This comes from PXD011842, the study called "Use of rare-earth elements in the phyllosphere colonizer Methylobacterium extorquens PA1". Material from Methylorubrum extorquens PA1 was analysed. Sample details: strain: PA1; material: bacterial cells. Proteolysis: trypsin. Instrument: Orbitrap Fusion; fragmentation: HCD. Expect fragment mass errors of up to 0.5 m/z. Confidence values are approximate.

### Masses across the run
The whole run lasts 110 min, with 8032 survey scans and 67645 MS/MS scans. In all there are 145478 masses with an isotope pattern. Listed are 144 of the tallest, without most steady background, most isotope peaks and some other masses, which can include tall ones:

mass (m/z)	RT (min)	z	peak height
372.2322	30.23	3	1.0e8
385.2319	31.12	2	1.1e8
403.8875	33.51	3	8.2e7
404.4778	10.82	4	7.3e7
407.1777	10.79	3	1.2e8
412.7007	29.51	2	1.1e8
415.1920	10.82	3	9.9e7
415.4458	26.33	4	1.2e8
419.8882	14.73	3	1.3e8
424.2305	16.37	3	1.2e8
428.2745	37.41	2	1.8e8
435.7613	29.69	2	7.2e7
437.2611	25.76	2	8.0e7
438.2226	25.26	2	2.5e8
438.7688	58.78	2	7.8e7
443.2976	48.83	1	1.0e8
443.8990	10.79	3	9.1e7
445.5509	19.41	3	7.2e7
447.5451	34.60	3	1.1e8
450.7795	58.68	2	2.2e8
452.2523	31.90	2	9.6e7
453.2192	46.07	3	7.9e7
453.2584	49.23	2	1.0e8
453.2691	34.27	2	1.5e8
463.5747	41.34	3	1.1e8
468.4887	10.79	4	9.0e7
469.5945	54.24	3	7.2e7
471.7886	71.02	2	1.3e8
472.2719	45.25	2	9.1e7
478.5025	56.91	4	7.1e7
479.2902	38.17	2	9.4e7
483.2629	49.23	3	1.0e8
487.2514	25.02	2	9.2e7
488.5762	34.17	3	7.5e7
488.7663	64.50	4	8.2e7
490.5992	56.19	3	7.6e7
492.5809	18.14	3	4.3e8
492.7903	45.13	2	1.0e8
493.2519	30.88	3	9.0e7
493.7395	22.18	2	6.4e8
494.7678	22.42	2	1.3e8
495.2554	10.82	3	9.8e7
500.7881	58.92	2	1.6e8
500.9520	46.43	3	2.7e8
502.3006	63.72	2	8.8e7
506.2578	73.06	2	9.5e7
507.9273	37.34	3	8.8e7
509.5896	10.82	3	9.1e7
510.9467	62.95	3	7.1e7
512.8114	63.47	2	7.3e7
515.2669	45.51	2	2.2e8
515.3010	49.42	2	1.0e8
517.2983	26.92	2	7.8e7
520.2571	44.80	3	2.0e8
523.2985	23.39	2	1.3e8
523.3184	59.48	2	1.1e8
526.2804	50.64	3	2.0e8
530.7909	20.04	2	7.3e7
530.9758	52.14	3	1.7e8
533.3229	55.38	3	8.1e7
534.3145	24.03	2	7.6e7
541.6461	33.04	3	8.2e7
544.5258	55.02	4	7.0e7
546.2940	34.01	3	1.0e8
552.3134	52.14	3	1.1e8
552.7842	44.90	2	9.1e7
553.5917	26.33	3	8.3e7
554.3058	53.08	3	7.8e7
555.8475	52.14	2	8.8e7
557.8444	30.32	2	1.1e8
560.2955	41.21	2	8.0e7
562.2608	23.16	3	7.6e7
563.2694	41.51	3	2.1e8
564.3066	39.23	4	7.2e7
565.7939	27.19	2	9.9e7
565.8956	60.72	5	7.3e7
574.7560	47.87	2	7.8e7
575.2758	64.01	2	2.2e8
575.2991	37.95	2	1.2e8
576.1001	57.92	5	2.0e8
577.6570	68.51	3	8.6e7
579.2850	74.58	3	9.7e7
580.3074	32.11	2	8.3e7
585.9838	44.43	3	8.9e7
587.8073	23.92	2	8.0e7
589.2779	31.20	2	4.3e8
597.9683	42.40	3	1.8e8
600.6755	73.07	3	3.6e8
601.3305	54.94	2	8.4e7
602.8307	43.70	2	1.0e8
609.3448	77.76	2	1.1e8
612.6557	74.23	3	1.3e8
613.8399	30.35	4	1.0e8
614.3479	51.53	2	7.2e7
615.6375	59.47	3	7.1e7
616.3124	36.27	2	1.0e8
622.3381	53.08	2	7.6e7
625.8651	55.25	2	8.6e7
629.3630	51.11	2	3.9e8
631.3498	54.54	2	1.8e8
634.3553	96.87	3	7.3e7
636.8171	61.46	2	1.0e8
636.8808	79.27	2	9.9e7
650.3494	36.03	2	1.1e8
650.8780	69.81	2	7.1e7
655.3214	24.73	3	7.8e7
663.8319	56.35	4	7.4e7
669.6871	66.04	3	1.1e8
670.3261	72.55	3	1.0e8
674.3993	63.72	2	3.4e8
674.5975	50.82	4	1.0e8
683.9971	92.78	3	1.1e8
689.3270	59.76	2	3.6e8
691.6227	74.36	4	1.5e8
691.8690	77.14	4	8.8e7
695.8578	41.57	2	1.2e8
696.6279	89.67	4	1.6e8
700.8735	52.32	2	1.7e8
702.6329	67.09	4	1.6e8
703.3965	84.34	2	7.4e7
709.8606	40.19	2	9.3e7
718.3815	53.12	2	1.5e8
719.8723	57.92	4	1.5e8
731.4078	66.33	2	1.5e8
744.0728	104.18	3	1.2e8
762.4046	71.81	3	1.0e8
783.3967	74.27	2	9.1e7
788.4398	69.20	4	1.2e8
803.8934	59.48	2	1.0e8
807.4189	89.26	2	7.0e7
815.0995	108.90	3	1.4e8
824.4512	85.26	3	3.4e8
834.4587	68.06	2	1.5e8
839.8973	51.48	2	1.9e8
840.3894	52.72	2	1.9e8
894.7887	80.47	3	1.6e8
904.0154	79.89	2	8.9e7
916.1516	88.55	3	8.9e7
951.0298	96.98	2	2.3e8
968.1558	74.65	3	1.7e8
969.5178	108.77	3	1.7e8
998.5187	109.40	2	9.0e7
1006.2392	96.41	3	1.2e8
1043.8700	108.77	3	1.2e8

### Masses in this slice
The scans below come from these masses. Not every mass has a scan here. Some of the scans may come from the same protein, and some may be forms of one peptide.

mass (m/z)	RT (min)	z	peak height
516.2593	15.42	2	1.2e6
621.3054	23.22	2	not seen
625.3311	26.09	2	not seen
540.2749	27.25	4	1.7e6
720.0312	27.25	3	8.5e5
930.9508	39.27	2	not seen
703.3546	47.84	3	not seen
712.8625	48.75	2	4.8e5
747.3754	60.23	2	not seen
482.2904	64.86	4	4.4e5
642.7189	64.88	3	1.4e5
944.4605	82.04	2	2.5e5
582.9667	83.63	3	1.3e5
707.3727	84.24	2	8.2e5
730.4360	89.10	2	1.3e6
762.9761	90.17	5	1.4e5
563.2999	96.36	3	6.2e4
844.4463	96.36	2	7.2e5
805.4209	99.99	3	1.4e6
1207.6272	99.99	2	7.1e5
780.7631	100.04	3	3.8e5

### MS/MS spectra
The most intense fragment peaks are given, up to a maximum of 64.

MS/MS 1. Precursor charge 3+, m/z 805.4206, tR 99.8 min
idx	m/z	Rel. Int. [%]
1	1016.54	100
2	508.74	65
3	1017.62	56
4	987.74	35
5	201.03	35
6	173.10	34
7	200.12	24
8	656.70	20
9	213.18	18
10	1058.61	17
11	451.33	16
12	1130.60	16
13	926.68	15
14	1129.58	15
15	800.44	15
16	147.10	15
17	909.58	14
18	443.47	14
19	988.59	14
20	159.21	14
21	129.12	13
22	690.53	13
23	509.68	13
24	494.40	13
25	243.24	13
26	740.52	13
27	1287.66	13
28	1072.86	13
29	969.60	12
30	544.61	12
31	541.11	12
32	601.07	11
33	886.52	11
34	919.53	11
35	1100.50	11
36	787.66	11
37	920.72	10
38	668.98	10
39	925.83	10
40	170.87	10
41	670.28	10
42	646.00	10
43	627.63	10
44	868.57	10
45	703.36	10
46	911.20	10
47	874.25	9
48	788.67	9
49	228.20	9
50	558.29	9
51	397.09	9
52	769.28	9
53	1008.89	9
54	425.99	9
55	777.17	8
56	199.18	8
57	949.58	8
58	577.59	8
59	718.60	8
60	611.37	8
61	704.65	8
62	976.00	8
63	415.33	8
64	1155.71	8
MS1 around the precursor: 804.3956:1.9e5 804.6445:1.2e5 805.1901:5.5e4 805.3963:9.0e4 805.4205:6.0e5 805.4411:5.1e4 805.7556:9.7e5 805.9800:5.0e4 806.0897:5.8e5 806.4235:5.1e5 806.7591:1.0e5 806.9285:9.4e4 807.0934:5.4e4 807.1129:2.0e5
Leading candidate: SLLESSGEALVAQLPDNPEGFLK
Certainty: 90%
Could also be: none found
Protein: Colicin V synthesis protein (BK022_08990, A0A1S1P762, Methylorubrum extorquens)
Annotated peaks:
y1-H2O	129.12
y1	147.10
a2	173.10
b2	201.03
y2-NH3	243.24
a4	415.33
b4	443.47
y9(2+)	508.74
y6	690.53
y8	919.53
b10-H2O	969.60
b19(2+)	976.00
b10	987.74
b10 isotope	988.59
y9	1016.54
y9 isotope	1017.62
y10	1129.58

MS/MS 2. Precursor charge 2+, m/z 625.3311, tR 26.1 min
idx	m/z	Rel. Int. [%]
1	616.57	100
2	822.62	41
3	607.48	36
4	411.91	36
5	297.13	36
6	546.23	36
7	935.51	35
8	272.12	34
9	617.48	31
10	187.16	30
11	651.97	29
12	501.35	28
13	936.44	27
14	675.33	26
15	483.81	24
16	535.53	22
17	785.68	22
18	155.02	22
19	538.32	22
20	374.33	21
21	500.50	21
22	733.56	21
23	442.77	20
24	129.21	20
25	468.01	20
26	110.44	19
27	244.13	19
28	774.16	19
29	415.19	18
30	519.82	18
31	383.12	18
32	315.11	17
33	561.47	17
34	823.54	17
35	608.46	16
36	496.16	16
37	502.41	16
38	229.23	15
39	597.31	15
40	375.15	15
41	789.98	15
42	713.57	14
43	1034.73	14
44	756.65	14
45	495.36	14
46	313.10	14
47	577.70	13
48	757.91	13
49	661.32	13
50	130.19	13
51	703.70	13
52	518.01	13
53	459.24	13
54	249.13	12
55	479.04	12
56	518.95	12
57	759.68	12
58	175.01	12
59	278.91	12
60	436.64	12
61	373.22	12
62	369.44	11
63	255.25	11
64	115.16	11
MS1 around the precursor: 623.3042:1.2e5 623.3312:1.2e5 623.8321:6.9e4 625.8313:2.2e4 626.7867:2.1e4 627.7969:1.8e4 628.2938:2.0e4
Leading candidate: QSVIFEGDKAR
Certainty: 99%
Could also be: none found
Protein: Efflux RND transporter periplasmic adaptor subunit (KEC54_07025, A0AAX3WK98, Methylorubrum extorquens)
Annotated peaks:
y1	175.01
y2-NH3	229.23
b3-H2O	297.13
b3	315.11
y3	374.33
y7(2+)	411.91
y9(2+)	518.01
y5	546.23
y10(2+)	561.47
parent-H2O(2+)	616.57
y6	675.33
y7	822.62
y7 isotope	823.54
y8	935.51
y9	1034.73

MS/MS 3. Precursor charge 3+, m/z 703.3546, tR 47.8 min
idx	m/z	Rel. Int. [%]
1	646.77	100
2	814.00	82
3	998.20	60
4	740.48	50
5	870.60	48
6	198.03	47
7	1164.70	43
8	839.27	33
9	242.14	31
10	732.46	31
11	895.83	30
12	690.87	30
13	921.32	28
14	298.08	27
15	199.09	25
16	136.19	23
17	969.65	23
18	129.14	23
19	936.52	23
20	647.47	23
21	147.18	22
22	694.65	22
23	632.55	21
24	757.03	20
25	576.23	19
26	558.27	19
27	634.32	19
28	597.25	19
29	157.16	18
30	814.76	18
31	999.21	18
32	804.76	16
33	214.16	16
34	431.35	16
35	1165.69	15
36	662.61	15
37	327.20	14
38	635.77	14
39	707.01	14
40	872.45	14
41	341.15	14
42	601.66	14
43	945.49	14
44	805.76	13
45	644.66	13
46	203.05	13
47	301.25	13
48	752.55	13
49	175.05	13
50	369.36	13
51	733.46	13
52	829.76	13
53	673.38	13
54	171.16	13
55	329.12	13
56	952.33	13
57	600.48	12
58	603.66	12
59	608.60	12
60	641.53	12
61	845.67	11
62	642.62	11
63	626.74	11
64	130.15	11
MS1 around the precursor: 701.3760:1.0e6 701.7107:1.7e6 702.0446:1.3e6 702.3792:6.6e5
Leading candidate: IGPTLFVNDSKATNADSTEK
Certainty: 99%
Could also be: none found
Protein: UDP-N-acetylmuramoylalanine--D-glutamate ligase (murD, A0AAX3WEQ3, Methylorubrum extorquens)
Annotated peaks:
y1-H2O	129.14
y1	147.18
b2	171.16
b4	369.36
y11(2+)	576.23
y18(3+)	646.77
y13(2+)	690.87
y14(2+)	740.48
y15(2+)	814.00
y16(2+)	870.60
y17(2+)	921.32
y9	936.52
y18(2+)	969.65
y19(2+)	998.20

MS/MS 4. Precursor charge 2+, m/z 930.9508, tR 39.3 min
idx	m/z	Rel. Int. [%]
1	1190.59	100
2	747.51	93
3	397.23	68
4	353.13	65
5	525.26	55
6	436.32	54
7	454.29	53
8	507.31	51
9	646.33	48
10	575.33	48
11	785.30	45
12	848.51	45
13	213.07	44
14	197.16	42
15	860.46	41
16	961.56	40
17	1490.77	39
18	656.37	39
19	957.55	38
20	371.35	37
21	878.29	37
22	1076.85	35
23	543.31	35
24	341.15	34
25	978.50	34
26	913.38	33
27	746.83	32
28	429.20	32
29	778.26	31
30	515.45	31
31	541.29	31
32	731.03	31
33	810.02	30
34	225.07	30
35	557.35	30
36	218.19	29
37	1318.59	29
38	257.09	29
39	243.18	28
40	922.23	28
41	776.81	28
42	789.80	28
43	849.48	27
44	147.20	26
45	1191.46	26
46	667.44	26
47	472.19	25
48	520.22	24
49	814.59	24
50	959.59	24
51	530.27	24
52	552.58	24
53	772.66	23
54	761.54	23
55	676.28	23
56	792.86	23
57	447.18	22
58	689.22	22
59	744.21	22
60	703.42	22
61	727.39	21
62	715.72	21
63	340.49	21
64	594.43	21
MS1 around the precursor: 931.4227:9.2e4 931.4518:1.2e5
Leading candidate: ELQTAQNDLTTAQNDAK
Certainty: 99%
Could also be: none found
Protein: Efflux RND transporter periplasmic adaptor subunit (KEC54_07025, A0AAX3WK98, Methylorubrum extorquens)
Annotated peaks:
y1	147.20
y2	218.19
b2	243.18
b3	371.35
y4	447.18
b4-H2O	454.29
b4	472.19
b5-H2O	525.26
b5	543.31
y5-H2O	557.35
y5	575.33
y6	646.33
y7	747.51
b7	785.30
y15(2+)	810.02
y8	848.51
y8 isotope	849.48
parent-H2O(2+)	922.23
y9	961.56
y11	1190.59
y11 isotope	1191.46
y12	1318.59
y14	1490.77

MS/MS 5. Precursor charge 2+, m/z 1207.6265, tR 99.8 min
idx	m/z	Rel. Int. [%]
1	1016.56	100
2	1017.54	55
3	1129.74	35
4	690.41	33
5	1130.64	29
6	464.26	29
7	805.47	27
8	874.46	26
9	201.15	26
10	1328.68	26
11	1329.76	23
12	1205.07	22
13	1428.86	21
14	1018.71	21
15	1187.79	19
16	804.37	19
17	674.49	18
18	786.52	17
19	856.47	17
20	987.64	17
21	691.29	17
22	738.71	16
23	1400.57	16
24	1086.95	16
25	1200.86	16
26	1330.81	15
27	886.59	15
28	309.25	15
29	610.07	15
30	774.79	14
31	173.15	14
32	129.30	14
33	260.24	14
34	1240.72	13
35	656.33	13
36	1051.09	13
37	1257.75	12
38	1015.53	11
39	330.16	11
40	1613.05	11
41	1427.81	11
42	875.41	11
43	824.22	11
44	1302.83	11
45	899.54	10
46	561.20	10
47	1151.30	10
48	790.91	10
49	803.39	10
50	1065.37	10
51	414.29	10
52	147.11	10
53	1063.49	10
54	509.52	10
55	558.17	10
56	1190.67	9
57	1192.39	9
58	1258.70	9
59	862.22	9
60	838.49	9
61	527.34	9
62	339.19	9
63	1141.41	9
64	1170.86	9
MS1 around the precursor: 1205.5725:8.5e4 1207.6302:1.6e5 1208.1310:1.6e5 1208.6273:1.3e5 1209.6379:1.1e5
The same neutral mass as scan 1, at another charge and at about the same time. The peaks in common include that scan's b2, b10, y1, y6, y9 and y10.
Leading candidate: SLLESSGEALVAQLPDNPEGFLK
Certainty: 99%
Could also be: none found
Protein: Colicin V synthesis protein (BK022_08990, A0A1S1P762, Methylorubrum extorquens)
Annotated peaks:
y1	147.11
a2	173.15
b2	201.15
y2	260.24
y4	464.26
b7-H2O	656.33
b7	674.49
y6	690.41
y6 isotope	691.29
b8	803.39
y7	804.37
b9-H2O	856.47
b9	874.46
b9 isotope	875.41
y17(2+)	899.54
b10	987.64
y9	1016.56
y9 isotope	1017.54
y20(2+)	1051.09
y10	1129.74
y10 isotope	1130.64
y11-NH3	1240.72
y11	1257.75
y11 isotope	1258.70
y12	1328.68
y12 isotope	1329.76
y13	1427.81

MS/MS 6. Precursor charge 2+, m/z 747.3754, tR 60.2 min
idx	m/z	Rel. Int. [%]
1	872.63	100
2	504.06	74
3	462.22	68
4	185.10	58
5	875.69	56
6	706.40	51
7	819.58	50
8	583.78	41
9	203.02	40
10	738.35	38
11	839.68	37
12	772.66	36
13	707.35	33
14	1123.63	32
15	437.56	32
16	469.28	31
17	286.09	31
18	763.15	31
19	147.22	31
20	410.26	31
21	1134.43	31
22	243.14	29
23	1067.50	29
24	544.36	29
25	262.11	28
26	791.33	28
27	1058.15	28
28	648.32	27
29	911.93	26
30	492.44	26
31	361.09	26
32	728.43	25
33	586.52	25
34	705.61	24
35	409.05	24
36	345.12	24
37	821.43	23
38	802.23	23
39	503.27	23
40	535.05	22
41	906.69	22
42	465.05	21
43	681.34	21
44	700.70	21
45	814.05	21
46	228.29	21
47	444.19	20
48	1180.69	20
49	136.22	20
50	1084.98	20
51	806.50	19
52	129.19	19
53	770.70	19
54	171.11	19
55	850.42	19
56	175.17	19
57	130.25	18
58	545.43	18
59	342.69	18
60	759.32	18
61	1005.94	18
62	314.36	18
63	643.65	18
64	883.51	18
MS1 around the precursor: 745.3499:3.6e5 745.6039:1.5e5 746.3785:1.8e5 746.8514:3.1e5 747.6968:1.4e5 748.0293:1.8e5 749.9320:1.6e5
Leading candidate: LAEGGC(cam)SLMLTVSR
Certainty: 99%
Could also be: none found
Protein: Nucleoside-diphosphate sugar epimerase (TK0001_5078, A0A2N9AWH9, Methylorubrum extorquens)
Annotated peaks:
y1	175.17
b2	185.10
y2	262.11
a3	286.09
y3	361.09
y7(2+) or b5-H2O	410.26
y4	462.22
y6	706.40
parent-H2O(2+)	738.35
y7	819.58
y10	1123.63
y11	1180.69

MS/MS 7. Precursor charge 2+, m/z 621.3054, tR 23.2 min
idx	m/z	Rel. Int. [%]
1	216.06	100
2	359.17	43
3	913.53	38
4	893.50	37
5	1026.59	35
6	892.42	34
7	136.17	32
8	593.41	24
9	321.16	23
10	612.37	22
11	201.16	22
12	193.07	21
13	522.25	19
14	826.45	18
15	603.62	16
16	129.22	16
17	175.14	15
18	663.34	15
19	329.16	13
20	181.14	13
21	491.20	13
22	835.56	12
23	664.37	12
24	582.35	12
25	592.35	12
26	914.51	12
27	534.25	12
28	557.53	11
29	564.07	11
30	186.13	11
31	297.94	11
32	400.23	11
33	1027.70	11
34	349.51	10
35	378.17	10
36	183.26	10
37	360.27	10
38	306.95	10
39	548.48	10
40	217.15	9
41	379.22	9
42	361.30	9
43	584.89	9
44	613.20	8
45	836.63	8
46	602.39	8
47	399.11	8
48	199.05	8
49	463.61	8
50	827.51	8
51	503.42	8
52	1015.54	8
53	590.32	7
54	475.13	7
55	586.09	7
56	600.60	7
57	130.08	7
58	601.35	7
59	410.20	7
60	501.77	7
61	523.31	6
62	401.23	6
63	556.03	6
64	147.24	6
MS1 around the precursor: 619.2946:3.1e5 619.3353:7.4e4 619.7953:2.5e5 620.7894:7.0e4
Leading candidate: SQLSYATNTEK
Certainty: 99%
Could also be: none found
Protein: Efflux RND transporter periplasmic adaptor subunit (KEC54_07025, A0AAX3WK98, Methylorubrum extorquens)
Annotated peaks:
y1-H2O	129.22
Y immonium	136.17
y1	147.24
b2-NH3	199.05
b2	216.06
b3	329.16
y3-H2O	359.17
y3-H2O isotope	360.27
b4-NH3	399.11
y4	491.20
y5	592.35
parent-H2O(2+)	612.37
y6	663.34
y7	826.45
y7 isotope	827.51
y8	913.53
y8 isotope	914.51
y9	1026.59
y9 isotope	1027.70

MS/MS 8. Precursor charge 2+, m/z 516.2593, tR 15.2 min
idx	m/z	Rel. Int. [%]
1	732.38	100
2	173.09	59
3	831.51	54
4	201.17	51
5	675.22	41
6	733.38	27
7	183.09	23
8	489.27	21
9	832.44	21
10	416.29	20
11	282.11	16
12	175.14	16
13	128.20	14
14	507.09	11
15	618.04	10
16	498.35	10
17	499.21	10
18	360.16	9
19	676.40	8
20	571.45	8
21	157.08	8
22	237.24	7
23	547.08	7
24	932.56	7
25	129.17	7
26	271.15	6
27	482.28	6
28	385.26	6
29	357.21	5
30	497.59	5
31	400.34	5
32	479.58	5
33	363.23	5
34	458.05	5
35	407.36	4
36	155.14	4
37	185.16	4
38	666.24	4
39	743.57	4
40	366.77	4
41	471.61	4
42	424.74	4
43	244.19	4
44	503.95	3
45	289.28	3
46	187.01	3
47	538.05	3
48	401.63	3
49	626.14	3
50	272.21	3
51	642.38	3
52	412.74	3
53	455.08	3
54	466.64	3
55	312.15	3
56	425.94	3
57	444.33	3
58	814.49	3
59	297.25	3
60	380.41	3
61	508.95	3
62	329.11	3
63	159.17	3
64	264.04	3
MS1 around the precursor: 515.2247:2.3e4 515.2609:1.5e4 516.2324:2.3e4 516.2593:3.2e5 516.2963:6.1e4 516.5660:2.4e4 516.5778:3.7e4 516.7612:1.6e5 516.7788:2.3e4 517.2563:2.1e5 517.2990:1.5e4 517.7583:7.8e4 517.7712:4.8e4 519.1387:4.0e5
Leading candidate: VTVGGEEANR
Certainty: 99%
Could also be: none found
Protein: Histidinol-phosphate aminotransferase (hisC, A0AAX3WN90, Methylorubrum extorquens)
Annotated peaks:
y1-H2O	157.08
a2	173.09
y1	175.14
b2-H2O	183.09
b2	201.17
y2-H2O	271.15
b3-H2O	282.11
y2	289.28
b4	357.21
y3	360.16
y8(2+)	416.29
y4	489.27
parent-H2O(2+)	507.09
y5	618.04
y6	675.22
y6 isotope	676.40
y7	732.38
y7 isotope	733.38
b8	743.57
y8-NH3	814.49
y8	831.51
y8 isotope	832.44
y9	932.56

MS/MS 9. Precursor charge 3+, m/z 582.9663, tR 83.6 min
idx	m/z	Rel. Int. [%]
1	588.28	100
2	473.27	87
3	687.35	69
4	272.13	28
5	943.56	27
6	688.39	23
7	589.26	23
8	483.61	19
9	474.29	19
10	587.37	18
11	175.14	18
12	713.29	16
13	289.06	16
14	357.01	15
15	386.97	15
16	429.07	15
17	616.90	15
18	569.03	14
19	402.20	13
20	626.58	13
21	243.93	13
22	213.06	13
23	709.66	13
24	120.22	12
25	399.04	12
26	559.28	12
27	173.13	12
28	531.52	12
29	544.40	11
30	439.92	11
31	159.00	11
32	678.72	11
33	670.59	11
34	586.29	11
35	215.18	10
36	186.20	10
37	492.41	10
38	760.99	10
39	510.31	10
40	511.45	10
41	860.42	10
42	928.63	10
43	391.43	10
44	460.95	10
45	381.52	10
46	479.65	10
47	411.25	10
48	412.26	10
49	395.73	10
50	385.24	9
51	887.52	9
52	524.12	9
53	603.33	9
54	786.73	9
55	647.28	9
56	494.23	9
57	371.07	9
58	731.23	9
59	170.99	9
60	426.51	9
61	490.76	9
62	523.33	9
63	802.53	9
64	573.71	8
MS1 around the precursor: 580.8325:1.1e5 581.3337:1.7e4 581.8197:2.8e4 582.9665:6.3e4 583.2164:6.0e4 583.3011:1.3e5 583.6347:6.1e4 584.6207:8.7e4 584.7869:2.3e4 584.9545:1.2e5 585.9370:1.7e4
Leading candidate: IGWMVGSETVVDAINR
Certainty: 99%
Could also be: none found
Protein: Histidinol-phosphate aminotransferase (hisC, A0AAX3WN90, Methylorubrum extorquens)
Annotated peaks:
W immonium	159.00
b2	170.99
y1	175.14
y2-NH3	272.13
y2	289.06
y3-NH3	385.24
y3	402.20
y4	473.27
y4 isotope	474.29
a5	559.28
b5	587.37
y5	588.28
y5 isotope	589.26
y6	687.35
y6 isotope	688.39
b7-H2O	713.29
b7	731.23
b8	860.42
y8	887.52

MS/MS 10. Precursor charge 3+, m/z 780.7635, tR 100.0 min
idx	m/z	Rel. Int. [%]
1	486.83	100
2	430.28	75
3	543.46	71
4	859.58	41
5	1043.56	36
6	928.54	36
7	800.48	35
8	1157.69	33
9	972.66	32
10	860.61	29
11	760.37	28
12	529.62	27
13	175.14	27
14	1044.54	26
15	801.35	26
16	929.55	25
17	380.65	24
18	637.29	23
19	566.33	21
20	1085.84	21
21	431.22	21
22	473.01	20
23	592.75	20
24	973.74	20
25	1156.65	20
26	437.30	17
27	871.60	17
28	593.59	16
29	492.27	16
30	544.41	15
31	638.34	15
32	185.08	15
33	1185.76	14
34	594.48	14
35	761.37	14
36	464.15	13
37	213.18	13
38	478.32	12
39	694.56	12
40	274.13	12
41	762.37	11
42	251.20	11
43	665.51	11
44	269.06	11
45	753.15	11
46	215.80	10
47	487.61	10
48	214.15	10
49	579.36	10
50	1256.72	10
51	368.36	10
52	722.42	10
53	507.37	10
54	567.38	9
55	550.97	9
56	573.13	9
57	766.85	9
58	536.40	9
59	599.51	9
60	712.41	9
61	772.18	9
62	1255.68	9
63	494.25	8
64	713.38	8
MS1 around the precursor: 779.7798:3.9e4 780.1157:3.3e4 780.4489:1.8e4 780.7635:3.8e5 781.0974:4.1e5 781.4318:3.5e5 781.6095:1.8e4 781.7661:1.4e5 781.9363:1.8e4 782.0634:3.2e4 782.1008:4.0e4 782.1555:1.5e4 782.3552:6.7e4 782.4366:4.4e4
Leading candidate: LHAGLPGNVLLVLDGAYAEYVR
Certainty: 99%
Could also be: none found
Protein: Histidinol-phosphate aminotransferase (hisC, A0AAX3WN90, Methylorubrum extorquens)
Annotated peaks:
y1	175.14
b2	251.20
y2	274.13
b9(2+)	430.28
y3	437.30
b10(2+)	486.83
b5	492.27
b11(2+)	543.46
y4	566.33
y4 isotope	567.38
y5	637.29
b8	760.37
b8 isotope	761.37
y6	800.48
b9	859.58
b9 isotope	860.61
y7	871.60
y8	928.54
y8 isotope	929.55
b10	972.66
b10 isotope	973.74
y9	1043.56
y9 isotope	1044.54
b11	1085.84
y10	1156.65
y11	1255.68

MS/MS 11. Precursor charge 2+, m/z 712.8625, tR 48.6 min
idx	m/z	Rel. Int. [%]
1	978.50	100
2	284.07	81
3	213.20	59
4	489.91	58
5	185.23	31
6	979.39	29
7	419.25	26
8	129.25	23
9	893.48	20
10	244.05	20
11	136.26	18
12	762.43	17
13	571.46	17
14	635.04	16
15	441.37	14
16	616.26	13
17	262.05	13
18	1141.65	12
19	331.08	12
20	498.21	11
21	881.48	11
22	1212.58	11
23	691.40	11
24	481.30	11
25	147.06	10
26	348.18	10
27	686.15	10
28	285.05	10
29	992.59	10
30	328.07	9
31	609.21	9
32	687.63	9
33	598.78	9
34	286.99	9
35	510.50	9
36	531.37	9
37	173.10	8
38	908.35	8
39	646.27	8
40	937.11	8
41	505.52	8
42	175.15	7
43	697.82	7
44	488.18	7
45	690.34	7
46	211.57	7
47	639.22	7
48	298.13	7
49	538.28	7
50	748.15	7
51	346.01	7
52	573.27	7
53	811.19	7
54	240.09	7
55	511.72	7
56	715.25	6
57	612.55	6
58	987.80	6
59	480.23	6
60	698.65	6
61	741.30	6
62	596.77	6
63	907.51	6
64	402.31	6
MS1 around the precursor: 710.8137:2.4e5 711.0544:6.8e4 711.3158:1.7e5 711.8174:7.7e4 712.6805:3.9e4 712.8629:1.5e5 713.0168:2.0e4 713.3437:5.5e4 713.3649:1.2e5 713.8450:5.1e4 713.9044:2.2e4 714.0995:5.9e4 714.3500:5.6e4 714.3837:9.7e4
Leading candidate: VLAYPNQTFESR
Certainty: 99%
Could also be: none found
Protein: Efflux RND transporter periplasmic adaptor subunit (KEC54_07025, A0AAX3WK98, Methylorubrum extorquens)
Annotated peaks:
y1	175.15
a2	185.23
b2	213.20
y2	262.05
b3	284.07
a4	419.25
y7(2+)	441.37
y8(2+)	489.91
y4	538.28
y9(2+)	571.46
y5	639.22
y7	881.48
y8	978.50
y8 isotope	979.39
y9	1141.65
y10	1212.58

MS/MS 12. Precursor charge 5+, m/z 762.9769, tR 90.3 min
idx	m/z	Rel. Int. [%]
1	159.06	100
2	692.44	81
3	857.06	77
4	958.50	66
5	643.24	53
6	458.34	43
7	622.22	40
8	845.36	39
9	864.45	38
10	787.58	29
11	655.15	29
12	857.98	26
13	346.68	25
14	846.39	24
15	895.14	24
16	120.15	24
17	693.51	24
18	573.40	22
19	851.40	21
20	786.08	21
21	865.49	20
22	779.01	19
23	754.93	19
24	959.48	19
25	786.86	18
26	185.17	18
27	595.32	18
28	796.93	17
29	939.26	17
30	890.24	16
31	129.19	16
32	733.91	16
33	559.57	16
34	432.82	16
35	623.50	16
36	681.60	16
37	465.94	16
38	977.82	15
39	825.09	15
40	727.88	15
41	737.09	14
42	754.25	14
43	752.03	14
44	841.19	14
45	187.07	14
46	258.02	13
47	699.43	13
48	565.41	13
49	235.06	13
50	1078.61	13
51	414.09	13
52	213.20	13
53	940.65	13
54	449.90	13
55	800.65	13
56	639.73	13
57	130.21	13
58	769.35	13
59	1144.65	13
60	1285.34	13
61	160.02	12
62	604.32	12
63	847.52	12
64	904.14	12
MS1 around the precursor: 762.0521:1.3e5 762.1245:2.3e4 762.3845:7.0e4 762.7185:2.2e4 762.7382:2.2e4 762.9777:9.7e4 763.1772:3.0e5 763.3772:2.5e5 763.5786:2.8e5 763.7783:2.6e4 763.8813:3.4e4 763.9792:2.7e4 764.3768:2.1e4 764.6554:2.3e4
Leading candidate: TGHDTADFIWVPDYDDLRGPNVFTTLTAPHPVSR
Certainty: 90%
Could also be: none found
Protein: Nucleoside-diphosphate sugar epimerase (TK0001_5078, A0A2N9AWH9, Methylorubrum extorquens)
Annotated peaks:
F immonium	120.15
y6(2+)	346.68
y8(2+)	432.82
y4	458.34
y5	595.32
b11(2+)	622.22
y6	692.44
y6 isotope	693.51
b8	845.36
b8 isotope	846.39
y23(3+)	857.06
y8	864.45
y8 isotope	865.49
b9	958.50
b9 isotope	959.48
y10	1078.61
b10	1144.65

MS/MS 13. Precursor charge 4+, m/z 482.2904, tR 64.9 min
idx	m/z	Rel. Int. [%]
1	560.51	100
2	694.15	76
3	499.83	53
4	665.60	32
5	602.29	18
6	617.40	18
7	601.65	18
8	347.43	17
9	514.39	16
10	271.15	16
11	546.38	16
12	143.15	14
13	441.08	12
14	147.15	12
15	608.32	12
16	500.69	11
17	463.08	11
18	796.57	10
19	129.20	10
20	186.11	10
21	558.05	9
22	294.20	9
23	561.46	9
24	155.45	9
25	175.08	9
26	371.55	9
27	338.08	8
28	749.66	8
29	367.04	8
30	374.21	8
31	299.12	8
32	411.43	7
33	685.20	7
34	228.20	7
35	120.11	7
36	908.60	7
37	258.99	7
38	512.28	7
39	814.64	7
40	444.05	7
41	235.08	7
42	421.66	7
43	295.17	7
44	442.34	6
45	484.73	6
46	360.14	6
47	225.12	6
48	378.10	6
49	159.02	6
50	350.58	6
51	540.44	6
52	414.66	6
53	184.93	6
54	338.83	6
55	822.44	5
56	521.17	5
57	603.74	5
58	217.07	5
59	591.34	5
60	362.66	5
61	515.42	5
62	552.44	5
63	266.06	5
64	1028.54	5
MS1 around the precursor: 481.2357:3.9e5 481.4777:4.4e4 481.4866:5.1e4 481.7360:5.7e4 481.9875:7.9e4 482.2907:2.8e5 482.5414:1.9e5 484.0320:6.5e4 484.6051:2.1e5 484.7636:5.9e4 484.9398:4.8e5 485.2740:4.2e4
Leading candidate: AGGLLQGPLPHLLIASGRR
Certainty: 99%
Could also be: none found
Protein: Nucleoside-diphosphate sugar epimerase (TK0001_5078, A0A2N9AWH9, Methylorubrum extorquens)
Annotated peaks:
b2	129.20
y1	175.08
b3	186.11
a4 or b6(2+)	271.15
b4	299.12
y13(3+)	463.08
y14-H2O(3+)	499.83
b6	540.44
y5	546.38
y10(2+)	560.51
y12(2+)	665.60
y13(2+)	694.15
y15(2+)	814.64

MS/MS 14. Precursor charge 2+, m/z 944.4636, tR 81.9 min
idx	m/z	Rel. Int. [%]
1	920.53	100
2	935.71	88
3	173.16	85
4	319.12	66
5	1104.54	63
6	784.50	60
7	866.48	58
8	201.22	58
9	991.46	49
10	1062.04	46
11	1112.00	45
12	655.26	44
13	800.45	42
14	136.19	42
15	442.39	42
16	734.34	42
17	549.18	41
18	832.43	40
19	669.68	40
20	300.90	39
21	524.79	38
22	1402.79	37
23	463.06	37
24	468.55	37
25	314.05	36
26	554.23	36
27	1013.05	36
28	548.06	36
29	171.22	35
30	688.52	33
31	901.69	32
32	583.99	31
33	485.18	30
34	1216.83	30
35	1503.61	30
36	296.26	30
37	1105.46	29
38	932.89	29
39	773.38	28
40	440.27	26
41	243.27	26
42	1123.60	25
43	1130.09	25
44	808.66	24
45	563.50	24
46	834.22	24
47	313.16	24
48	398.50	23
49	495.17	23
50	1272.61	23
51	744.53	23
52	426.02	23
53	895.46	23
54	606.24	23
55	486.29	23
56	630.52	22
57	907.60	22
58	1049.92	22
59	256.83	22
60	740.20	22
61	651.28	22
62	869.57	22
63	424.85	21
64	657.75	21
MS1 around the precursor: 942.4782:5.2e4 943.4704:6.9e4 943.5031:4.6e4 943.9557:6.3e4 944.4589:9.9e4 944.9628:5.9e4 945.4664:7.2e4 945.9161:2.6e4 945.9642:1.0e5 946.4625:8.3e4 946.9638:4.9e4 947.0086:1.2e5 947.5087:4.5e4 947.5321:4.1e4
Leading candidate: SLLAGGADVLAWDDNAGSR
Certainty: 99%
Could also be: none found
Protein: UDP-N-acetylmuramoylalanine--D-glutamate ligase (murD, A0AAX3WEQ3, Methylorubrum extorquens)
Annotated peaks:
a2	173.16
b2	201.22
b3-H2O	296.26
b3	314.05
y3	319.12
b5	442.39
y7	734.34
b9	784.50
a10	869.57
y8	920.53
parent-H2O(2+)	935.71
y9	991.46
y10	1104.54
y10 isotope	1105.46
y15	1503.61

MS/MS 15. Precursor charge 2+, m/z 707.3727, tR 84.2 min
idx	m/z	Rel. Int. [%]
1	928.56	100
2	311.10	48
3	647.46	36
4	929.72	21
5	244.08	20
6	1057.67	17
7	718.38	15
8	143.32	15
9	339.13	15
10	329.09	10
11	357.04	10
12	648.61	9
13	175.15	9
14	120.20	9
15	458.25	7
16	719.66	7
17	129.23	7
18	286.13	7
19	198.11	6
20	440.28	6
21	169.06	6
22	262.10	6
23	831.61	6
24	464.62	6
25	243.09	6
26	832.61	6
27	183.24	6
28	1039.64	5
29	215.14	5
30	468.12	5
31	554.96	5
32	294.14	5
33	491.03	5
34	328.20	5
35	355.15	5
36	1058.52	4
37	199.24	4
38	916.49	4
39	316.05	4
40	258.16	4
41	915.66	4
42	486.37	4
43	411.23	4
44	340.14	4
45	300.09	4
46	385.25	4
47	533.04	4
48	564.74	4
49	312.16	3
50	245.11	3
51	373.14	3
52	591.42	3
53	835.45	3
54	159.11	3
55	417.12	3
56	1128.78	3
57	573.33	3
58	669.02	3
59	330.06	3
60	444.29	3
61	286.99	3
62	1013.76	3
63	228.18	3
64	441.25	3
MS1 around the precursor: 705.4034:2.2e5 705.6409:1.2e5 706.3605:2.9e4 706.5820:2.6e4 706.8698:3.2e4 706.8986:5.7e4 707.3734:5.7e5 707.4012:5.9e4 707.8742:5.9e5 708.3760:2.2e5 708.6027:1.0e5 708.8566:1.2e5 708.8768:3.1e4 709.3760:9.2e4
Leading candidate: EGGIEPLAPLFDR
Certainty: 99%
Could also be: none found
Protein: UDP-N-acetylmuramoylalanine--D-glutamate ligase (murD, A0AAX3WEQ3, Methylorubrum extorquens)
Annotated peaks:
F immonium	120.20
a2	159.11
b2-H2O	169.06
y1	175.15
b3	244.08
a4	329.09
b4-H2O	339.13
b4	357.04
a5	458.25
b5-H2O	468.12
b5	486.37
y5	647.46
y5 isotope	648.61
y6	718.38
y7	831.61
y8	928.56
y8 isotope	929.72
y9-H2O	1039.64
y9	1057.67
y9 isotope	1058.52

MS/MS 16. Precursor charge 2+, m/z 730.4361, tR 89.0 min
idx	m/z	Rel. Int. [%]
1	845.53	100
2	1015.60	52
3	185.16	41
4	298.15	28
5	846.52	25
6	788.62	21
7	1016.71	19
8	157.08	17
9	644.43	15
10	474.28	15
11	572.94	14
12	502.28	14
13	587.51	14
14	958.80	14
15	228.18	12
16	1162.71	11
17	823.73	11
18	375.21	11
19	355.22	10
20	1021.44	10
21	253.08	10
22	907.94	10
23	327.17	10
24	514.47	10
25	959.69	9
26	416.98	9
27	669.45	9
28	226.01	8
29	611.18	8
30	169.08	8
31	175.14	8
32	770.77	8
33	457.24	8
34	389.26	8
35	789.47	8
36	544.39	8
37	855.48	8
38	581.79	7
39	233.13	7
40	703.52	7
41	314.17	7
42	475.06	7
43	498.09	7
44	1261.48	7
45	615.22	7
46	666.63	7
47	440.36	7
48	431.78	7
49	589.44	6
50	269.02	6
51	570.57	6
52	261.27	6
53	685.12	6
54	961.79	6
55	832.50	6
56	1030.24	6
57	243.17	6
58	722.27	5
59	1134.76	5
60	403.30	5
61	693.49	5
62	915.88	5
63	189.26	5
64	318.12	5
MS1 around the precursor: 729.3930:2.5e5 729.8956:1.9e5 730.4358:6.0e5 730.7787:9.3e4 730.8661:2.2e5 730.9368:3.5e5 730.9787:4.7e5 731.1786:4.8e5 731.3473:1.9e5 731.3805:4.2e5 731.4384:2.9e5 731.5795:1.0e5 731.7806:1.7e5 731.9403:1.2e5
Leading candidate: LALFGLGGSGLVTVR
Certainty: 99%
Could also be: none found
Protein: UDP-N-acetylmuramoylalanine--D-glutamate ligase (murD, A0AAX3WEQ3, Methylorubrum extorquens)
Annotated peaks:
a2 or y1-H2O	157.08
y1	175.14
b2	185.16
b3	298.15
y3	375.21
y4-NH3	457.24
y4	474.28
b5	502.28
y12-H2O(2+)	572.94
y12(2+)	581.79
y5	587.51
y6	644.43
y8	788.62
y8 isotope	789.47
y9	845.53
y9 isotope	846.52
b10-H2O	855.48
y11	1015.60
y11 isotope	1016.71
y12	1162.71

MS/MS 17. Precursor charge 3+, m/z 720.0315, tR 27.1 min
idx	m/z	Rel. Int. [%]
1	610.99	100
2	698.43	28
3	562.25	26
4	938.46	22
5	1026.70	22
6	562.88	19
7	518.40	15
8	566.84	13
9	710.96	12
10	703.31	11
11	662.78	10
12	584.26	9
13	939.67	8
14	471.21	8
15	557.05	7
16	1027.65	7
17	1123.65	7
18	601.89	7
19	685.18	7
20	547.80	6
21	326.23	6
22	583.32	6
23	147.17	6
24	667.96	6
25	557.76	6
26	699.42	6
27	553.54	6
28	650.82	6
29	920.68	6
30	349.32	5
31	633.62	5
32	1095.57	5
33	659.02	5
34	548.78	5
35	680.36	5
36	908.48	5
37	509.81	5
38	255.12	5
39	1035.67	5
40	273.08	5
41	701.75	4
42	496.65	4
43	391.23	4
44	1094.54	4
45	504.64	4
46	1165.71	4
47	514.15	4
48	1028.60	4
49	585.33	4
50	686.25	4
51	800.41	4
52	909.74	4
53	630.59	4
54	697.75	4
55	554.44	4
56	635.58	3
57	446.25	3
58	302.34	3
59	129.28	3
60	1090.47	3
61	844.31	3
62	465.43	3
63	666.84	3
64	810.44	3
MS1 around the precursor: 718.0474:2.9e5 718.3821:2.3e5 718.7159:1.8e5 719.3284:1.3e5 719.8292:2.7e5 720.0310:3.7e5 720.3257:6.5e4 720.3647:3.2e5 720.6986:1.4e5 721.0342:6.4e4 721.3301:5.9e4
Leading candidate: KPKGDGPEEPPPETDLPAQR
Certainty: 99%
Could also be: none found
Protein: Colicin V synthesis protein (BK022_08990, A0A1S1P762, Methylorubrum extorquens)
Annotated peaks:
a3	326.23
y4	471.21
b10(2+)	518.40
y10(2+)	562.25
b11(2+)	566.84
b6	583.32
y5	584.26
y5 isotope	585.33
y11(2+)	610.99
b7	680.36
y7	800.41
b9	938.46
y9	1026.70
y9 isotope	1027.65
b10	1035.67
y10	1123.65

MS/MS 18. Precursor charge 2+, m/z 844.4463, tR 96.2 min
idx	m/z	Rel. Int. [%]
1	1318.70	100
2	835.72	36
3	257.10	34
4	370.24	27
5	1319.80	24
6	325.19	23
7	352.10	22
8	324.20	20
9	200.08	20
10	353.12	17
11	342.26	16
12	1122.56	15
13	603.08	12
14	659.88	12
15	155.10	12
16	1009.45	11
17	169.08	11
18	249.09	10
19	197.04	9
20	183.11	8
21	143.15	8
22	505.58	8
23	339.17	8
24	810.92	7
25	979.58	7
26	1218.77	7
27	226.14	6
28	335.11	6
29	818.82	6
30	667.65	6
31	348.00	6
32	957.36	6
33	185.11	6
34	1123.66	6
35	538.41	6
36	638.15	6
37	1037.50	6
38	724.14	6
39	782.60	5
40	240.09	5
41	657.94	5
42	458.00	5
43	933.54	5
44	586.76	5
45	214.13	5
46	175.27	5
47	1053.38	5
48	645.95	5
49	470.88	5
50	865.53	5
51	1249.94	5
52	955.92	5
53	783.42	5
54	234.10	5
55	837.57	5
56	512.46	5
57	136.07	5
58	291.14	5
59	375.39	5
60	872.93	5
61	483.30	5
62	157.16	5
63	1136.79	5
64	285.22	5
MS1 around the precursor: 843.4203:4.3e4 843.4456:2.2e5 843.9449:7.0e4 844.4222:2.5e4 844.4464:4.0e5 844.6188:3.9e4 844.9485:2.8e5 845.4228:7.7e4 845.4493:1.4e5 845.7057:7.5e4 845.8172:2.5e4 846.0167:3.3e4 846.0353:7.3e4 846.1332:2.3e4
Leading candidate: QAGIPVIGDIEIFC(cam)R
Certainty: 99%
Could also be: none found
Protein: UDP-N-acetylmuramoylalanine--D-glutamate ligase (murD, A0AAX3WEQ3, Methylorubrum extorquens)
Annotated peaks:
y1-H2O	157.16
b2-NH3	183.11
b2	200.08
b3-NH3	240.09
b3	257.10
y2	335.11
a4	342.26
b4-H2O	352.10
b4	370.24
a6	538.41
y11(2+)	659.88
parent-H2O(2+)	835.72
y6	837.57
y8	1009.45
y9	1122.56
y9 isotope	1123.66
y11	1318.70
y11 isotope	1319.80

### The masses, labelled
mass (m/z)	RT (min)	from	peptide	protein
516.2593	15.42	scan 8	VTVGGEEANR	hisC
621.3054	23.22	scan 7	SQLSYATNTEK	Efflux RND transporter periplasmic adaptor subunit (A0AAX3WK98)
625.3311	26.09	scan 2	QSVIFEGDKAR	Efflux RND transporter periplasmic adaptor subunit (A0AAX3WK98)
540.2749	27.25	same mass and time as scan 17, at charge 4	KPKGDGPEEPPPETDLPAQR	Colicin V synthesis protein (A0A1S1P762)
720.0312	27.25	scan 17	KPKGDGPEEPPPETDLPAQR	Colicin V synthesis protein (A0A1S1P762)
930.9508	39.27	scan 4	ELQTAQNDLTTAQNDAK	Efflux RND transporter periplasmic adaptor subunit (A0AAX3WK98)
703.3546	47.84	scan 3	IGPTLFVNDSKATNADSTEK	murD
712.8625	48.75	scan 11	VLAYPNQTFESR	Efflux RND transporter periplasmic adaptor subunit (A0AAX3WK98)
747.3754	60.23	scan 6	LAEGGC(cam)SLMLTVSR	Nucleoside-diphosphate sugar epimerase (A0A2N9AWH9)
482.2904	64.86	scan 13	AGGLLQGPLPHLLIASGRR	Nucleoside-diphosphate sugar epimerase (A0A2N9AWH9)
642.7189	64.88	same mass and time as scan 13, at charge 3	AGGLLQGPLPHLLIASGRR	Nucleoside-diphosphate sugar epimerase (A0A2N9AWH9)
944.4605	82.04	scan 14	SLLAGGADVLAWDDNAGSR	murD
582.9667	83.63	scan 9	IGWMVGSETVVDAINR	hisC
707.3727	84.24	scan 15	EGGIEPLAPLFDR	murD
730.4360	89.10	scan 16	LALFGLGGSGLVTVR	murD
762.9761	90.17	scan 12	TGHDTADFIWVPDYDDLRGPNVFTTLTAPHPVSR	Nucleoside-diphosphate sugar epimerase (A0A2N9AWH9)
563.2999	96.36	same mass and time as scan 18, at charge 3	QAGIPVIGDIEIFC(cam)R	murD
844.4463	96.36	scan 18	QAGIPVIGDIEIFC(cam)R	murD
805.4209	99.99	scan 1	SLLESSGEALVAQLPDNPEGFLK	Colicin V synthesis protein (A0A1S1P762)
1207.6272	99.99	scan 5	SLLESSGEALVAQLPDNPEGFLK	Colicin V synthesis protein (A0A1S1P762)
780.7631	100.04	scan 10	LHAGLPGNVLLVLDGAYAEYVR	hisC

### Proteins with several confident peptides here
- Scans 1, 5 and 17: 2 peptides of Colicin V synthesis protein (BK022_08990, A0A1S1P762, Methylorubrum extorquens). These scans cover residues 142-164 and 168-187 of its 197 residues.
- Scans 2, 4, 7 and 11: 4 peptides of Efflux RND transporter periplasmic adaptor subunit (KEC54_07025, A0AAX3WK98, Methylorubrum extorquens). These scans cover residues 152-162, 177-193, 291-302 and 354-364 of its 417 residues.
- Scans 3, 14, 15, 16 and 18: 5 peptides of UDP-N-acetylmuramoylalanine--D-glutamate ligase (murD, A0AAX3WEQ3, Methylorubrum extorquens). These scans cover residues 12-45, 91-105, 323-342 and 360-372 of its 455 residues.
- Scans 6, 12 and 13: 3 peptides of Nucleoside-diphosphate sugar epimerase (TK0001_5078, A0A2N9AWH9, Methylorubrum extorquens). These scans cover residues 92-110, 136-169 and 219-232 of its 374 residues.
- Scans 8, 9 and 10: 3 peptides of Histidinol-phosphate aminotransferase (hisC, A0AAX3WN90, Methylorubrum extorquens). These scans cover residues 180-201, 235-250 and 348-357 of its 372 residues.